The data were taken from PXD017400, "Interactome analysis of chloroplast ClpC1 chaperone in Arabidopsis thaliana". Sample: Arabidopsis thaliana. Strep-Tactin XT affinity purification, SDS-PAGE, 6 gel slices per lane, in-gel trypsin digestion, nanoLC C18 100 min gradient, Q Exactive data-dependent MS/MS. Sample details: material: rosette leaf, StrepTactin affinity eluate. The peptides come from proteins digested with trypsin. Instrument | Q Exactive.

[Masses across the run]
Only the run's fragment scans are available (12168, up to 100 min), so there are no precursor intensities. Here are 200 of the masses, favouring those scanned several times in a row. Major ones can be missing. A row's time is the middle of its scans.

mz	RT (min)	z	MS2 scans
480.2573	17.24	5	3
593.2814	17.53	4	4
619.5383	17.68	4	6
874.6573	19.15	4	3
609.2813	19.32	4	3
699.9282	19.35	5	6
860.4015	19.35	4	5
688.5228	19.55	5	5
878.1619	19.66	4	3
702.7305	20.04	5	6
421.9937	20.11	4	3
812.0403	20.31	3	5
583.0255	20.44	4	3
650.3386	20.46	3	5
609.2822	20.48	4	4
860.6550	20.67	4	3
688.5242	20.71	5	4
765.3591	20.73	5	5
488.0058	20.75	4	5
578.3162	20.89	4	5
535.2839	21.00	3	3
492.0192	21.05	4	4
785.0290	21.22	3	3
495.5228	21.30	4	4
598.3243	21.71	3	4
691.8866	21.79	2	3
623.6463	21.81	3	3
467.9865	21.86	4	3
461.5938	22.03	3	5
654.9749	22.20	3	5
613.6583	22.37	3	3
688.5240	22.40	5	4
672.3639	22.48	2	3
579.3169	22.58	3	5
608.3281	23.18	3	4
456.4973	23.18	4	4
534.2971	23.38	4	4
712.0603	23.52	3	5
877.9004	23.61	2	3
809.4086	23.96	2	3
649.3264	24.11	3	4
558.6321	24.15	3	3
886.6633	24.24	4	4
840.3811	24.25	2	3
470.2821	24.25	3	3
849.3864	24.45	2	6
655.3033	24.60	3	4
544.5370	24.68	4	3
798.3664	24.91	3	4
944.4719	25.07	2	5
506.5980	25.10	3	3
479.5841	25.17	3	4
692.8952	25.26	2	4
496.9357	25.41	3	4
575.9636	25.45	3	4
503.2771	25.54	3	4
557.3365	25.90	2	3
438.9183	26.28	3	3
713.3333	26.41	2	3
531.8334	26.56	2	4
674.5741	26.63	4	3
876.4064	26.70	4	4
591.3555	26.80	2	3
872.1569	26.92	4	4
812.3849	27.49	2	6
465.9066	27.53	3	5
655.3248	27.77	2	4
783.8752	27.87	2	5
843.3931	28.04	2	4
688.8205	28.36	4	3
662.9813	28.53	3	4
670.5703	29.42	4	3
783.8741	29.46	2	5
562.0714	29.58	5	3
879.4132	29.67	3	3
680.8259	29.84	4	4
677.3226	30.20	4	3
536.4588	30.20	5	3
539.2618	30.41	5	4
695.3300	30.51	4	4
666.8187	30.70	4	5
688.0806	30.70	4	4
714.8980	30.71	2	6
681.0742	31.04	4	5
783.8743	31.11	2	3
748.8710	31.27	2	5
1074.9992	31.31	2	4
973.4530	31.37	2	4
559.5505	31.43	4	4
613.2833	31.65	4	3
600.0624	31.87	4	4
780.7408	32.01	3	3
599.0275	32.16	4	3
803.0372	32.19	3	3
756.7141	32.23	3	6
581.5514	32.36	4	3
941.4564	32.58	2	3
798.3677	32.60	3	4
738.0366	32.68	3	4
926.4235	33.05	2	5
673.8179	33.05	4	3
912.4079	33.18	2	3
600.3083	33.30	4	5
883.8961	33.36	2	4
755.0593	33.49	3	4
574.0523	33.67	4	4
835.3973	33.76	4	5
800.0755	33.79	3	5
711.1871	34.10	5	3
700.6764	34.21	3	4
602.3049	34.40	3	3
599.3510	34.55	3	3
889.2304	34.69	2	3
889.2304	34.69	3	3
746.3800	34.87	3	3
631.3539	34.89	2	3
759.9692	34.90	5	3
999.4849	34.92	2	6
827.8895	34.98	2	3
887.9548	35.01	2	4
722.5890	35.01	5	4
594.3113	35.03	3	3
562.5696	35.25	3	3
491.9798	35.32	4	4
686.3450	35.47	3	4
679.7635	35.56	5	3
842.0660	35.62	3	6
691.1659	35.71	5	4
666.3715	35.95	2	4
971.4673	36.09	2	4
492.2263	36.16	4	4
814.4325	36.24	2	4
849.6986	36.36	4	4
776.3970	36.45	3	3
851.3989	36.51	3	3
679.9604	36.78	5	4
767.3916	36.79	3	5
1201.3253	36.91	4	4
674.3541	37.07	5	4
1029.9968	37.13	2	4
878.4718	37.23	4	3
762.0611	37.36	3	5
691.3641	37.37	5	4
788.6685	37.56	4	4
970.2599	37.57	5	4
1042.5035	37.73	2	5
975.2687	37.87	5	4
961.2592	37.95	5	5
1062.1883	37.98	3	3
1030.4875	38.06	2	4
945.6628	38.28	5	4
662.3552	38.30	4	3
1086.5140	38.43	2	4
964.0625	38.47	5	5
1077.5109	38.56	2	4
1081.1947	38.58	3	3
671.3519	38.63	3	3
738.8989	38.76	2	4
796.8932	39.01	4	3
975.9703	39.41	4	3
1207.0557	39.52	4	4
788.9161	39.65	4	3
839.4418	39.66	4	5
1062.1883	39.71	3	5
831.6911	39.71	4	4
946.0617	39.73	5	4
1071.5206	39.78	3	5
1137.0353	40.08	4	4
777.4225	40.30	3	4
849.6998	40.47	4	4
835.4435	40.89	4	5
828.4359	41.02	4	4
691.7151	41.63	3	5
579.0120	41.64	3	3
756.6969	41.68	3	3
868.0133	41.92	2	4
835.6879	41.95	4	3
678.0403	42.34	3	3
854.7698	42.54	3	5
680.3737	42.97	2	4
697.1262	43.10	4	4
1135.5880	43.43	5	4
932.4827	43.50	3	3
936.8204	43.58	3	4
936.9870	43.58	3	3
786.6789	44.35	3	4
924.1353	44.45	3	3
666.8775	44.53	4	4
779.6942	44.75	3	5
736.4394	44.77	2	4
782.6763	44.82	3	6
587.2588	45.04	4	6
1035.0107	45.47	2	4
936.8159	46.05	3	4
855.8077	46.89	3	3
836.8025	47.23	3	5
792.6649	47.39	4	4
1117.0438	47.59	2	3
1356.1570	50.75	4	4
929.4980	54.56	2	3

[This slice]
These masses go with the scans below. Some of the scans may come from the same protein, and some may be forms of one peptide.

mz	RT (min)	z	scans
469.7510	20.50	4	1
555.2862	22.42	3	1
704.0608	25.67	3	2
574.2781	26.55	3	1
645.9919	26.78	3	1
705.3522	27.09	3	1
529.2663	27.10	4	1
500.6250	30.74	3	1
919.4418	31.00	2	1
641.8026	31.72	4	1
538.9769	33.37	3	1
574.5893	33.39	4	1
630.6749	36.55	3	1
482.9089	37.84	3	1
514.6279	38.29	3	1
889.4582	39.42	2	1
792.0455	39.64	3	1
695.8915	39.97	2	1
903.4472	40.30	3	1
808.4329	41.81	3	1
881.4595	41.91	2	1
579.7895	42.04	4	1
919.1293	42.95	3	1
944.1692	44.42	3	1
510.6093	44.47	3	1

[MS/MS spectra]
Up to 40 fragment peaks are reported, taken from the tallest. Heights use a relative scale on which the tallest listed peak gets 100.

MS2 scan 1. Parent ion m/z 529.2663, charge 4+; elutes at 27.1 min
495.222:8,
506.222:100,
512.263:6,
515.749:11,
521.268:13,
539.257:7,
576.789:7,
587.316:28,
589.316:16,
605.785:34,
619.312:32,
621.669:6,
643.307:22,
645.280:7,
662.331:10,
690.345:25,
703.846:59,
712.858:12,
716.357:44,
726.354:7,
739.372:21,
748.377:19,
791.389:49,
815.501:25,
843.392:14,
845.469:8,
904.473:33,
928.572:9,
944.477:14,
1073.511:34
What it could be:
1. SLRTEEIDEHLTAISERD: 99%
From: Proteasome subunit alpha type-6-B (PAA2, O81147)
Fragment ions:
495.222: int(IDEH)
506.222: y(4)
512.263: y(9)-H2O++
521.268: y(9)++
576.789: y(10)-H2O++
587.316: b(5)
605.785: b(10)++
619.312: y(5)
643.307: y(11)++
662.331: b(11)++
690.345: y(6)
703.846: b(12)-H2O++
712.858: b(12)++
716.357: b(6)
739.372: b(13)-H2O++
748.377: b(13)++
791.389: y(7)
904.473: y(8)
944.477: b(8)
1073.511: b(9)

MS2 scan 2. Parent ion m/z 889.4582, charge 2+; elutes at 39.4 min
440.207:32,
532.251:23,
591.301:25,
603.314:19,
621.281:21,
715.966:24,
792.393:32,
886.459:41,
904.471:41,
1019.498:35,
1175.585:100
What it could be:
1. EAKEYGLIDGVIM[+15.9949]NPL: 90%
From: ATP-dependent Clp protease proteolytic subunit 5, chloroplastic (CLPP5, Q9S834)
Fragment ions:
440.207: b(4)-H2O
603.314: y(5)
621.281: b(5)
886.459: b(8)-H2O
904.471: b(8)
1019.498: b(9)
1175.585: b(11)

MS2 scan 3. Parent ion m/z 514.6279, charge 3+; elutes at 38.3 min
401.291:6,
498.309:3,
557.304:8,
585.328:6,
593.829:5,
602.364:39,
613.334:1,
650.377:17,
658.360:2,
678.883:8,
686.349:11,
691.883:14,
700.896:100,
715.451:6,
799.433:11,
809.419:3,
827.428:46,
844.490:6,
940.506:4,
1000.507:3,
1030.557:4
What it could be:
1. [+42.0106]-VTIRADEISNIIR: 99%
From: ATP synthase subunit alpha, chloroplastic (atpA, P56757)
Fragment ions:
401.291: y(3)
498.309: y(4)-NH3
585.328: y(5)-NH3
593.829: y(10)++
602.364: y(5)
650.377: y(11)++
691.883: y(12)-H2O++
700.896: y(12)++
715.451: y(6)
799.433: a(7)
809.419: b(7)-H2O
827.428: b(7)
844.490: y(7)
940.506: b(8)
1030.557: y(9)

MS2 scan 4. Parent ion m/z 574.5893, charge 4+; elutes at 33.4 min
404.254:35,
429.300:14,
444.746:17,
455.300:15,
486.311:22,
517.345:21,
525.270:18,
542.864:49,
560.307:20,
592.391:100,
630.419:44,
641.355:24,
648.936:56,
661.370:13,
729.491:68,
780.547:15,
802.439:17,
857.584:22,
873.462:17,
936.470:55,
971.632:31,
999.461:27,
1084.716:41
What it could be:
1. LKDANVDDQIVLNKVLLVGTK: 90%
From: Large ribosomal subunit protein bL21c (RPL21, P51412)
Fragment ions:
404.254: y(4)
429.300: y(8)++
455.300: int(VLNK)
486.311: y(9)++
525.270: b(5)-NH3
542.864: y(10)++
592.391: y(11)++
630.419: y(6)
641.355: b(6)
648.936: y(12)++
729.491: y(7)
857.584: y(8)
971.632: y(9)
999.461: b(9)
1084.716: y(10)

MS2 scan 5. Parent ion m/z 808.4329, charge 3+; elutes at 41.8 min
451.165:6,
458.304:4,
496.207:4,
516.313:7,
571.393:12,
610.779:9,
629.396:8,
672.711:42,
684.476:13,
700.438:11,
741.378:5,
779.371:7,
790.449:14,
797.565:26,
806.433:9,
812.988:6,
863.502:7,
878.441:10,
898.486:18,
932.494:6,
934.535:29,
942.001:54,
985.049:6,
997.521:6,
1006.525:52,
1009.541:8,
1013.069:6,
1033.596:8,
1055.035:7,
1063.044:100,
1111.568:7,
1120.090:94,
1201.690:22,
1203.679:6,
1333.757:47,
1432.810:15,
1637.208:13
What it could be:
1. AILNESSEFVGDKVAYALAQGLK: 99%
From: Triosephosphate isomerase, cytosolic (CTIMC, P48491)
Fragment ions:
516.313: y(5)
629.396: y(6)
700.438: y(7)
790.449: y(15)++
863.502: y(8)
898.486: y(17)++
934.535: y(9)
942.001: y(18)++
997.521: y(19)-H2O++
1006.525: y(19)++
1033.596: y(10)
1055.035: y(20)-NH3++
1111.568: y(21)-NH3++
1120.090: y(21)++
1333.757: y(13)
1432.810: y(14)

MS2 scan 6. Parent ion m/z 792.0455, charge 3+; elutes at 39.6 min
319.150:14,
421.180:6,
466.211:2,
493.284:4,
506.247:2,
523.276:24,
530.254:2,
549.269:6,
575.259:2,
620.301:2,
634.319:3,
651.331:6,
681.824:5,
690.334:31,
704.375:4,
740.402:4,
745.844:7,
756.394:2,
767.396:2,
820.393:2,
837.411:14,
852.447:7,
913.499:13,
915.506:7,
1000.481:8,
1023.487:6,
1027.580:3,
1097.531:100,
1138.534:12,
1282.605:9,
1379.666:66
What it could be:
1. GNFFLTWEPGQPYWQPHNR: 90%
From: Photosystem II stability/assembly factor HCF136, chloroplastic (HCF136, O82660)
Fragment ions:
466.211: b(4)
506.247: y(4)-NH3
523.276: y(4)
549.269: y(8)++
575.259: int(QPYW)
651.331: y(5)
681.824: y(11)-NH3++
690.334: y(11)++
745.844: y(12)-H2O++
820.393: y(6)-NH3
837.411: y(6)
1000.481: y(7)
1097.531: y(8)
1282.605: y(10)
1379.666: y(11)

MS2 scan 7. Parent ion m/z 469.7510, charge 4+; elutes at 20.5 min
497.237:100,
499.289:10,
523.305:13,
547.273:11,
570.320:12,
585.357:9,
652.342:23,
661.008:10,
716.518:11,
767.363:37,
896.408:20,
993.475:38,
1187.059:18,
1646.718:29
What it could be:
1. TLKEIQAVPEDEGYRK: 90%
From: Probable NADH dehydrogenase [ubiquinone] 1 alpha subcomplex subunit 5, mitochondrial (At5g52840, Q9FLX7)
Fragment ions:
497.237: y(8)++
499.289: int(KEIQ)
523.305: y(4)
585.357: b(5)
652.342: y(5)
767.363: y(6)
896.408: y(7)
993.475: y(8)

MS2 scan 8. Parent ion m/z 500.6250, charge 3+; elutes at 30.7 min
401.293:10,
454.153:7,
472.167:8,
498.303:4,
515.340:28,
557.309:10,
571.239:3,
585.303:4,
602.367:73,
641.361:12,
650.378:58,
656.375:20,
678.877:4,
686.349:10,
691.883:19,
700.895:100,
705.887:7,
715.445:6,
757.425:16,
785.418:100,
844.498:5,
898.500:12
Against scan 3, the neutral mass is about 42.01 Da lighter. The peaks in common include scan 3's y(3), y(5), y(6), y(7), y(11)++ and y(12)++. Moved by the same mass: that scan's b(7) to 785.418, b(8) to 898.500.
What it could be:
1. VTIRADEISNIIR: 99%
From: ATP synthase subunit alpha, chloroplastic (atpA, P56757)
Fragment ions:
401.293: y(3)
498.303: y(4)-NH3
515.340: y(4)
602.367: y(5)
641.361: y(11)-H2O++
650.378: y(11)++
656.375: b(6)
691.883: y(12)-H2O++
700.895: y(12)++
715.445: y(6)
757.425: a(7)
785.418: b(7)
844.498: y(7)
898.500: b(8)

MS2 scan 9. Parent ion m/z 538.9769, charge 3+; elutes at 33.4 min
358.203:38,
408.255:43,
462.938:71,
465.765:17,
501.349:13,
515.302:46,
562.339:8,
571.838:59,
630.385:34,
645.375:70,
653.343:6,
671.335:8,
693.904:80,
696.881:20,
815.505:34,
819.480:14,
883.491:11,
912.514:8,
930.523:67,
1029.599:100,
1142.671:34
What it could be:
1. EVPFIVDGKEAGLLK: 99%
From: Serine carboxypeptidase-like 49 (SCPL49, P32826)
Fragment ions:
408.255: y(8)++
462.938: y(13)+++
465.765: y(9)++
501.349: y(5)
515.302: y(10)++
571.838: y(11)++
630.385: y(6)
645.375: y(12)++
693.904: y(13)++
815.505: y(8)
912.514: y(9)-H2O
930.523: y(9)
1029.599: y(10)
1142.671: y(11)

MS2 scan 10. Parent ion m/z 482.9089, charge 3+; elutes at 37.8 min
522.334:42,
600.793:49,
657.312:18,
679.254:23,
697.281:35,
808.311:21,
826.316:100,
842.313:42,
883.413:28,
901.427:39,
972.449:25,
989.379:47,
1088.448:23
What it could be:
1. VFDLAPEEYVLK with an aluminium ion in place of three protons (+23.958 Da) (unlocalised): 40%
From: Aspartic proteinase A1 (APA1, O65390) (or a close relative), if the peptide is right
Fragment ions:
522.334: y(4)
600.793: y(10)++
883.413: y(7)-H2O
901.427: y(7)
972.449: y(8)
1088.448: b(9)

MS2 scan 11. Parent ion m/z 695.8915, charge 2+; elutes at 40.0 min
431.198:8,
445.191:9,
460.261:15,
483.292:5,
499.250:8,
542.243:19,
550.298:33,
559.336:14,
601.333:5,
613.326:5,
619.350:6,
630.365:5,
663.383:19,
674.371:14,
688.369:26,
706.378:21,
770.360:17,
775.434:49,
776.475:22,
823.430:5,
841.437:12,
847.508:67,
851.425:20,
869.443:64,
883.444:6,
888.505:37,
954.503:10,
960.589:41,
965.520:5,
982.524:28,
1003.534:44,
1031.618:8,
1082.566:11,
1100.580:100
What it could be:
1. GTSNALALINAFAK: 90%
From: Pectinesterase inhibitor 11 (PMEI11, Q9STY5)
Fragment ions:
550.298: y(5)
663.383: y(6)
776.475: y(7)
847.508: y(8)
960.589: y(9)
1031.618: y(10)
Another precursor seems to contribute: KFETLSYLPDLTDVELAK (3+), giving b(5) 619.350, y(6) 674.371, b(6) 706.378, b(7) 869.443, y(8) 888.505, b(8) 982.524, y(9) 1003.534, y(10) 1100.580

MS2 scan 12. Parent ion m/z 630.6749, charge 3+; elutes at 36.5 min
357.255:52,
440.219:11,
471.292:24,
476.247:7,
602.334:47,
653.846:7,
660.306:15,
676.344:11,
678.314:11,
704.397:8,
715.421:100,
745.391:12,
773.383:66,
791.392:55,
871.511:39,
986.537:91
What it could be:
1. EAKEYGLIDGVIMNPLK: 99%
From: ATP-dependent Clp protease proteolytic subunit 5, chloroplastic (CLPP5, Q9S834)
Fragment ions:
357.255: y(3)
440.219: b(4)-H2O
471.292: y(4)
602.334: y(5)
660.306: b(6)-H2O
678.314: b(6)
715.421: y(6)
773.383: b(7)-H2O
791.392: b(7)
871.511: y(8)
986.537: y(9)

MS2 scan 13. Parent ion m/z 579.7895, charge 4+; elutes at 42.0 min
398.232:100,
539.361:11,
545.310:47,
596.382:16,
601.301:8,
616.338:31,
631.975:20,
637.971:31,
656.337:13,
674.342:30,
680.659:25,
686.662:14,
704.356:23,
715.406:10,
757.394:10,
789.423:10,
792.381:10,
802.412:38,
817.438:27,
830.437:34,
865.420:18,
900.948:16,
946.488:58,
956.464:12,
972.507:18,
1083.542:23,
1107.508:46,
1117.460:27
What it could be:
1. TLTAEAESFLKEGIQEQLER and an aluminium ion in place of three protons (+23.958 Da), position not fixed by the fragments: 40%
From: ATP synthase subunit alpha, chloroplastic (atpA, P56757), if the peptide is right
Fragment ions:
545.310: y(4)
656.337: y(5)-H2O
674.342: y(5)
757.394: y(12)++
792.381: y(13)-NH3++
802.412: y(6)
865.420: y(14)++
900.948: y(15)++
956.464: y(16)-H2O++
972.507: y(8)
1107.508: y(9)-H2O

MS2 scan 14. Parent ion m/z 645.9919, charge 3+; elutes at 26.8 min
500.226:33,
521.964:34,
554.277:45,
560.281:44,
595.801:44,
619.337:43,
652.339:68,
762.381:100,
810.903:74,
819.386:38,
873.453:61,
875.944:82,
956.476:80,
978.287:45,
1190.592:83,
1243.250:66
What it could be:
1. ANLNGYLAYH[+57.0215]TGQSLEK: 20%
2. ANLNGYLAYHTGQSLE[+57.0215]K: 15%
The doubt is over which residue is modified.
From: ATP-dependent Clp protease proteolytic subunit 5, chloroplastic (CLPP5, Q9S834), if the peptide is right
Fragment ions (top candidate):
560.281: y(9)++
595.801: y(10)++
652.339: y(11)++
762.381: y(13)++
810.903: y(14)-NH3++
819.386: y(14)++
875.944: y(15)++
956.476: y(8)
1190.592: y(10)

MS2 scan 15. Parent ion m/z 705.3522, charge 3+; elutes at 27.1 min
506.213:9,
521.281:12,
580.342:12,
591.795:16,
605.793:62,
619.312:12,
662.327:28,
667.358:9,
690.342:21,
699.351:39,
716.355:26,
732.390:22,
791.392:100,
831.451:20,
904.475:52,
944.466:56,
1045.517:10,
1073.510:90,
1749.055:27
Same neutral mass as scan 1, in a different charge state and at about the same time. The peaks in common include that scan's b(9), b(10)++, b(11)++, y(4), y(5), y(6), y(7) and y(8).
What it could be:
1. SLRTEEIDEHLTAISERD: 90%
From: Proteasome subunit alpha type-6-B (PAA2, O81147)
Fragment ions:
506.213: y(4)
605.793: b(10)++
619.312: y(5)
662.327: b(11)++
690.342: y(6)
699.351: p-H2O+++
716.355: b(6)
791.392: y(7)
904.475: y(8)
944.466: b(8)
1045.517: a(9)
1073.510: b(9)

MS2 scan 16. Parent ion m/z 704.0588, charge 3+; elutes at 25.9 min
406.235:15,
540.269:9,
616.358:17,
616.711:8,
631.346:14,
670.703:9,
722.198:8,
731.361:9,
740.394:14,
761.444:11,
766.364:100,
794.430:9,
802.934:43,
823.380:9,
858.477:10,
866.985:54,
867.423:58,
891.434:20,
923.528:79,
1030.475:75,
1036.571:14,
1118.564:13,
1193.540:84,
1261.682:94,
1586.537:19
What it could be:
1. TYLKTNKPQFQEIIASTK: 90%
From: ATP synthase subunit alpha, chloroplastic (atpA, P56757)
Fragment ions:
406.235: y(4)
631.346: y(11)++
761.444: y(7)
794.430: y(14)-NH3++
802.934: y(14)++
858.477: y(15)-NH3++
866.985: y(15)++
923.528: y(16)++
1036.571: y(9)
1261.682: y(11)

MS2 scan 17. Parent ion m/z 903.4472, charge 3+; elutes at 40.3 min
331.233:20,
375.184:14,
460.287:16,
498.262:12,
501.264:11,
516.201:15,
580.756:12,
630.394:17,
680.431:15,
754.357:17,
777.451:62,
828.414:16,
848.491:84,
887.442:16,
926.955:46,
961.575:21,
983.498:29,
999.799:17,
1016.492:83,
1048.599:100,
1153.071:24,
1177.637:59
What it could be:
1. STDVKSPTAEVDDDAESLAFAVELAK: 90%
From: Protein Iojap, chloroplastic (IJ, Q9LDY9)
Fragment ions:
331.233: y(3)
630.394: y(6)
777.451: y(7)
848.491: y(8)
887.442: b(9)
961.575: y(9)
1016.492: b(10)
1048.599: y(10)
1177.637: y(11)

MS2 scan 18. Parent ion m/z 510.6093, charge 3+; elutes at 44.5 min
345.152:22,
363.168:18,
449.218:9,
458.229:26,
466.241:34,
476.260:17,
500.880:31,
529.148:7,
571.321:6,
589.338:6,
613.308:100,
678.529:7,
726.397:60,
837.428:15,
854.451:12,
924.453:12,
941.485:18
What it could be:
1. FQSIISQLFQYR: 99%
From: ATP-dependent Clp protease proteolytic subunit 5, chloroplastic (CLPP5, Q9S834)
Fragment ions:
345.152: b(3)-H2O
363.168: b(3)
449.218: y(3)-NH3
466.241: y(3)
476.260: b(4)
571.321: b(5)-H2O
589.338: b(5)
613.308: y(4)
726.397: y(5)
837.428: y(6)-NH3
854.451: y(6)
924.453: y(7)-NH3
941.485: y(7)

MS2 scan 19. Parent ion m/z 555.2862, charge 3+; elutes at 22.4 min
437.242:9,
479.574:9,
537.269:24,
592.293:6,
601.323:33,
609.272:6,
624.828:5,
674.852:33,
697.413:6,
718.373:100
What it could be:
1. DLSFKAEDRAENIR: 90%
From: Adenylyl-sulfate kinase 1, chloroplastic (APK1, Q43295)
Fragment ions:
537.269: y(9)++
601.323: y(10)++
674.852: y(11)++
718.373: y(12)++

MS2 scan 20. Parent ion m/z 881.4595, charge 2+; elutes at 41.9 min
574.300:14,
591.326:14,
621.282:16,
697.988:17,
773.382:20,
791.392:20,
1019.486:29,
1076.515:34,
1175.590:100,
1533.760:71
Relative to scan 2, this peptide measures about 16.00 Da lighter. Recurring here: that scan's b(5), b(9) and b(11).
What it could be:
1. EAKEYGLIDGVIMNPL: 90%
From: ATP-dependent Clp protease proteolytic subunit 5, chloroplastic (CLPP5, Q9S834)
Fragment ions:
621.282: b(5)
773.382: b(7)-H2O
791.392: b(7)
1019.486: b(9)
1076.515: b(10)
1175.590: b(11)
1533.760: b(14)

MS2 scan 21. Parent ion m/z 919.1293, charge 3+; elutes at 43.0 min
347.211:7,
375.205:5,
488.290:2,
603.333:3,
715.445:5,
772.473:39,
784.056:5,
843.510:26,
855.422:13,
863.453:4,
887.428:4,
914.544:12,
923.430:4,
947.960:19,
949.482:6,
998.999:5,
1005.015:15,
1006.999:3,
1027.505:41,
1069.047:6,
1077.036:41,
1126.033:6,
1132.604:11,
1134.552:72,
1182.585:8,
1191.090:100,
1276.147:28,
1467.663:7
What it could be:
1. GFGILDVGYRSEEEAW[+31.9898]AAGGSGILLR: 40%
From: Photosystem II stability/assembly factor HCF136, chloroplastic (HCF136, O82660), if the peptide is right
Fragment ions:
347.211: a(4)
375.205: b(4)
488.290: b(5)
715.445: y(7)
772.473: y(8)
843.510: y(9)
914.544: y(10)
998.999: y(18)++
1027.505: y(19)++
1077.036: y(20)++
1126.033: y(21)-NH3++
1132.604: y(11)
1134.552: y(21)++
1182.585: y(22)-NH3++
1191.090: y(22)++
1276.147: y(24)++

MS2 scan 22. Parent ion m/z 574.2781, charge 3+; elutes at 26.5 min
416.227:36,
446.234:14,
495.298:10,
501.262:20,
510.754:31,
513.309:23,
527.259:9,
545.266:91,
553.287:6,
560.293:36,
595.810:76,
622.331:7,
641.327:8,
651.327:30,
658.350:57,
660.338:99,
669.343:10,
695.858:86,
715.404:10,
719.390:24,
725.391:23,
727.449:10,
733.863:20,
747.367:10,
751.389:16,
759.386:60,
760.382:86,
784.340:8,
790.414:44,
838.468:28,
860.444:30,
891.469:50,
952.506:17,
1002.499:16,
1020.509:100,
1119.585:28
What it could be:
1. SNEAEAVETAKEWTR: 99%
From: Ubiquitin-conjugating enzyme E2 36 (UBC36, Q9FZ48)
Fragment ions:
446.234: y(7)++
510.754: y(8)++
545.266: y(14)+++
560.293: y(9)++
595.810: y(10)++
651.327: y(11)-H2O++
660.338: y(11)++
695.858: y(12)++
719.390: y(5)
760.382: y(13)++
790.414: y(6)
891.469: y(7)
1002.499: y(8)-H2O
1020.509: y(8)
1119.585: y(9)

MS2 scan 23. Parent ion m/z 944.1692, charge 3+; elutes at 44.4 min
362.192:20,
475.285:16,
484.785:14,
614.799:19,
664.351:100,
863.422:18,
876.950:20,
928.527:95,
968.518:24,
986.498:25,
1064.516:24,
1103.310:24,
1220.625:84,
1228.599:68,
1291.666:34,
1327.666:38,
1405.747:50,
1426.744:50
What it could be:
1. AIADRVTNWSNVVIAYEPVWAIGTGK: 90%
From: Triosephosphate isomerase, cytosolic (CTIMC, P48491)
Fragment ions:
475.285: y(5)
614.799: b(11)++
664.351: b(12)++
928.527: y(9)
1220.625: y(11)
1228.599: b(11)
1291.666: y(12)
1327.666: b(12)
1426.744: b(13)

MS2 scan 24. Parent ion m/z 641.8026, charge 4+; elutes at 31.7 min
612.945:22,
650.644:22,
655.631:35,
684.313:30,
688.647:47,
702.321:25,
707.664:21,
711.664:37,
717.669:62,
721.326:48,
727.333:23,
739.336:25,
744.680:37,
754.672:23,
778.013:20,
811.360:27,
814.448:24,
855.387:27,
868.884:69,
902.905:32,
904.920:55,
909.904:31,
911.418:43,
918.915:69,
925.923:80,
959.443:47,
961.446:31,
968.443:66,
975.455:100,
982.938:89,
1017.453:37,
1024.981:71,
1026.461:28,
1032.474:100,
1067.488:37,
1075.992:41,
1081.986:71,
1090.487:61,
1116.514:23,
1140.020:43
What it could be: not identified

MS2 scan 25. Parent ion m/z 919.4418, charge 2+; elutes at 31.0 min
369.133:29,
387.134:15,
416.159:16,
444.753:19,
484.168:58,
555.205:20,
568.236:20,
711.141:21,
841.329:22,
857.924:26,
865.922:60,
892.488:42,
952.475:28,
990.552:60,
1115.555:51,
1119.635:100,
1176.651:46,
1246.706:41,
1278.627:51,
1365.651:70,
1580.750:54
What it could be:
1. SGISGASYYTGTFSAVNR: 90%
From: Photosystem II stability/assembly factor HCF136, chloroplastic (HCF136, O82660)
Fragment ions:
952.475: y(9)
1115.555: y(10)
1278.627: y(11)
1365.651: y(12)
1580.750: y(15)

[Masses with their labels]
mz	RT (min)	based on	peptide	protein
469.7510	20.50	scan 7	TLKEIQAVPEDEGYRK	At5g52840
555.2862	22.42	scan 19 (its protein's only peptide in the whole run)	DLSFKAEDRAENIR	APK1 (rests on one peptide)
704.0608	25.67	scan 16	TYLKTNKPQFQEIIASTK	atpA
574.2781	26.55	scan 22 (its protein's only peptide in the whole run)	SNEAEAVETAKEWTR	UBC36 (rests on one peptide)
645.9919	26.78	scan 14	ANLNGYLAYH[+57.0215]TGQSLEK (only a guess)	CLPP5, if the peptide is right
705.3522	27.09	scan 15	SLRTEEIDEHLTAISERD	PAA2
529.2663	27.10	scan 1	SLRTEEIDEHLTAISERD	PAA2
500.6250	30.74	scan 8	VTIRADEISNIIR	atpA
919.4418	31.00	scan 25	SGISGASYYTGTFSAVNR	HCF136
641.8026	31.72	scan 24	unlabelled	-
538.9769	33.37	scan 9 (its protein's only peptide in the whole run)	EVPFIVDGKEAGLLK	SCPL49 (rests on one peptide)
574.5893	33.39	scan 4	LKDANVDDQIVLNKVLLVGTK	RPL21
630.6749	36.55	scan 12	EAKEYGLIDGVIMNPLK	CLPP5
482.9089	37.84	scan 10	VFDLAPEEYVLK + an aluminium ion in place of three protons (+23.958 Da) (site open) (only a guess)	APA1 (or a close relative), if the peptide is right
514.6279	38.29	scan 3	[+42.0106]-VTIRADEISNIIR	atpA
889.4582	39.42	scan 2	EAKEYGLIDGVIM[+15.9949]NPL	CLPP5
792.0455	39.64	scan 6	GNFFLTWEPGQPYWQPHNR	HCF136
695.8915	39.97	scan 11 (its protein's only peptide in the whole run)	GTSNALALINAFAK	PMEI11 (rests on one peptide)
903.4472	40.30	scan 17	STDVKSPTAEVDDDAESLAFAVELAK	IJ
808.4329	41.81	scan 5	AILNESSEFVGDKVAYALAQGLK	CTIMC
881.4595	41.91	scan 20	EAKEYGLIDGVIMNPL	CLPP5
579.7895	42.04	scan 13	TLTAEAESFLKEGIQEQLER with an aluminium ion in place of three protons (+23.958 Da); the site is not settled (only a guess)	atpA, if the peptide is right
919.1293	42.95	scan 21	GFGILDVGYRSEEEAW[+31.9898]AAGGSGILLR (only a guess)	HCF136, if the peptide is right
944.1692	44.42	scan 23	AIADRVTNWSNVVIAYEPVWAIGTGK	CTIMC
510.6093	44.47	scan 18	FQSIISQLFQYR	CLPP5

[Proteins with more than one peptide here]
- Scans 2, 12, 18 and 20: 3 peptides of ATP-dependent Clp protease proteolytic subunit 5, chloroplastic (CLPP5, Q9S834). These scans cover residues 112-123 and 274-290 of its 298 residues. Scan 14 may belong here too.
- Scans 3, 8 and 16: 2 peptides of ATP synthase subunit alpha, chloroplastic (atpA, P56757). These scans cover residues 2-14 and 463-480 of its 507 residues. Scan 13 may belong here too.
- Scans 5 and 23: 2 peptides of Triosephosphate isomerase, cytosolic (CTIMC, P48491). These scans cover residues 101-123 and 150-175 of its 254 residues.
- Scans 6 and 25: 2 peptides of Photosystem II stability/assembly factor HCF136, chloroplastic (HCF136, O82660). These scans cover residues 237-254 and 267-285 of its 403 residues. Scan 21 may belong here too.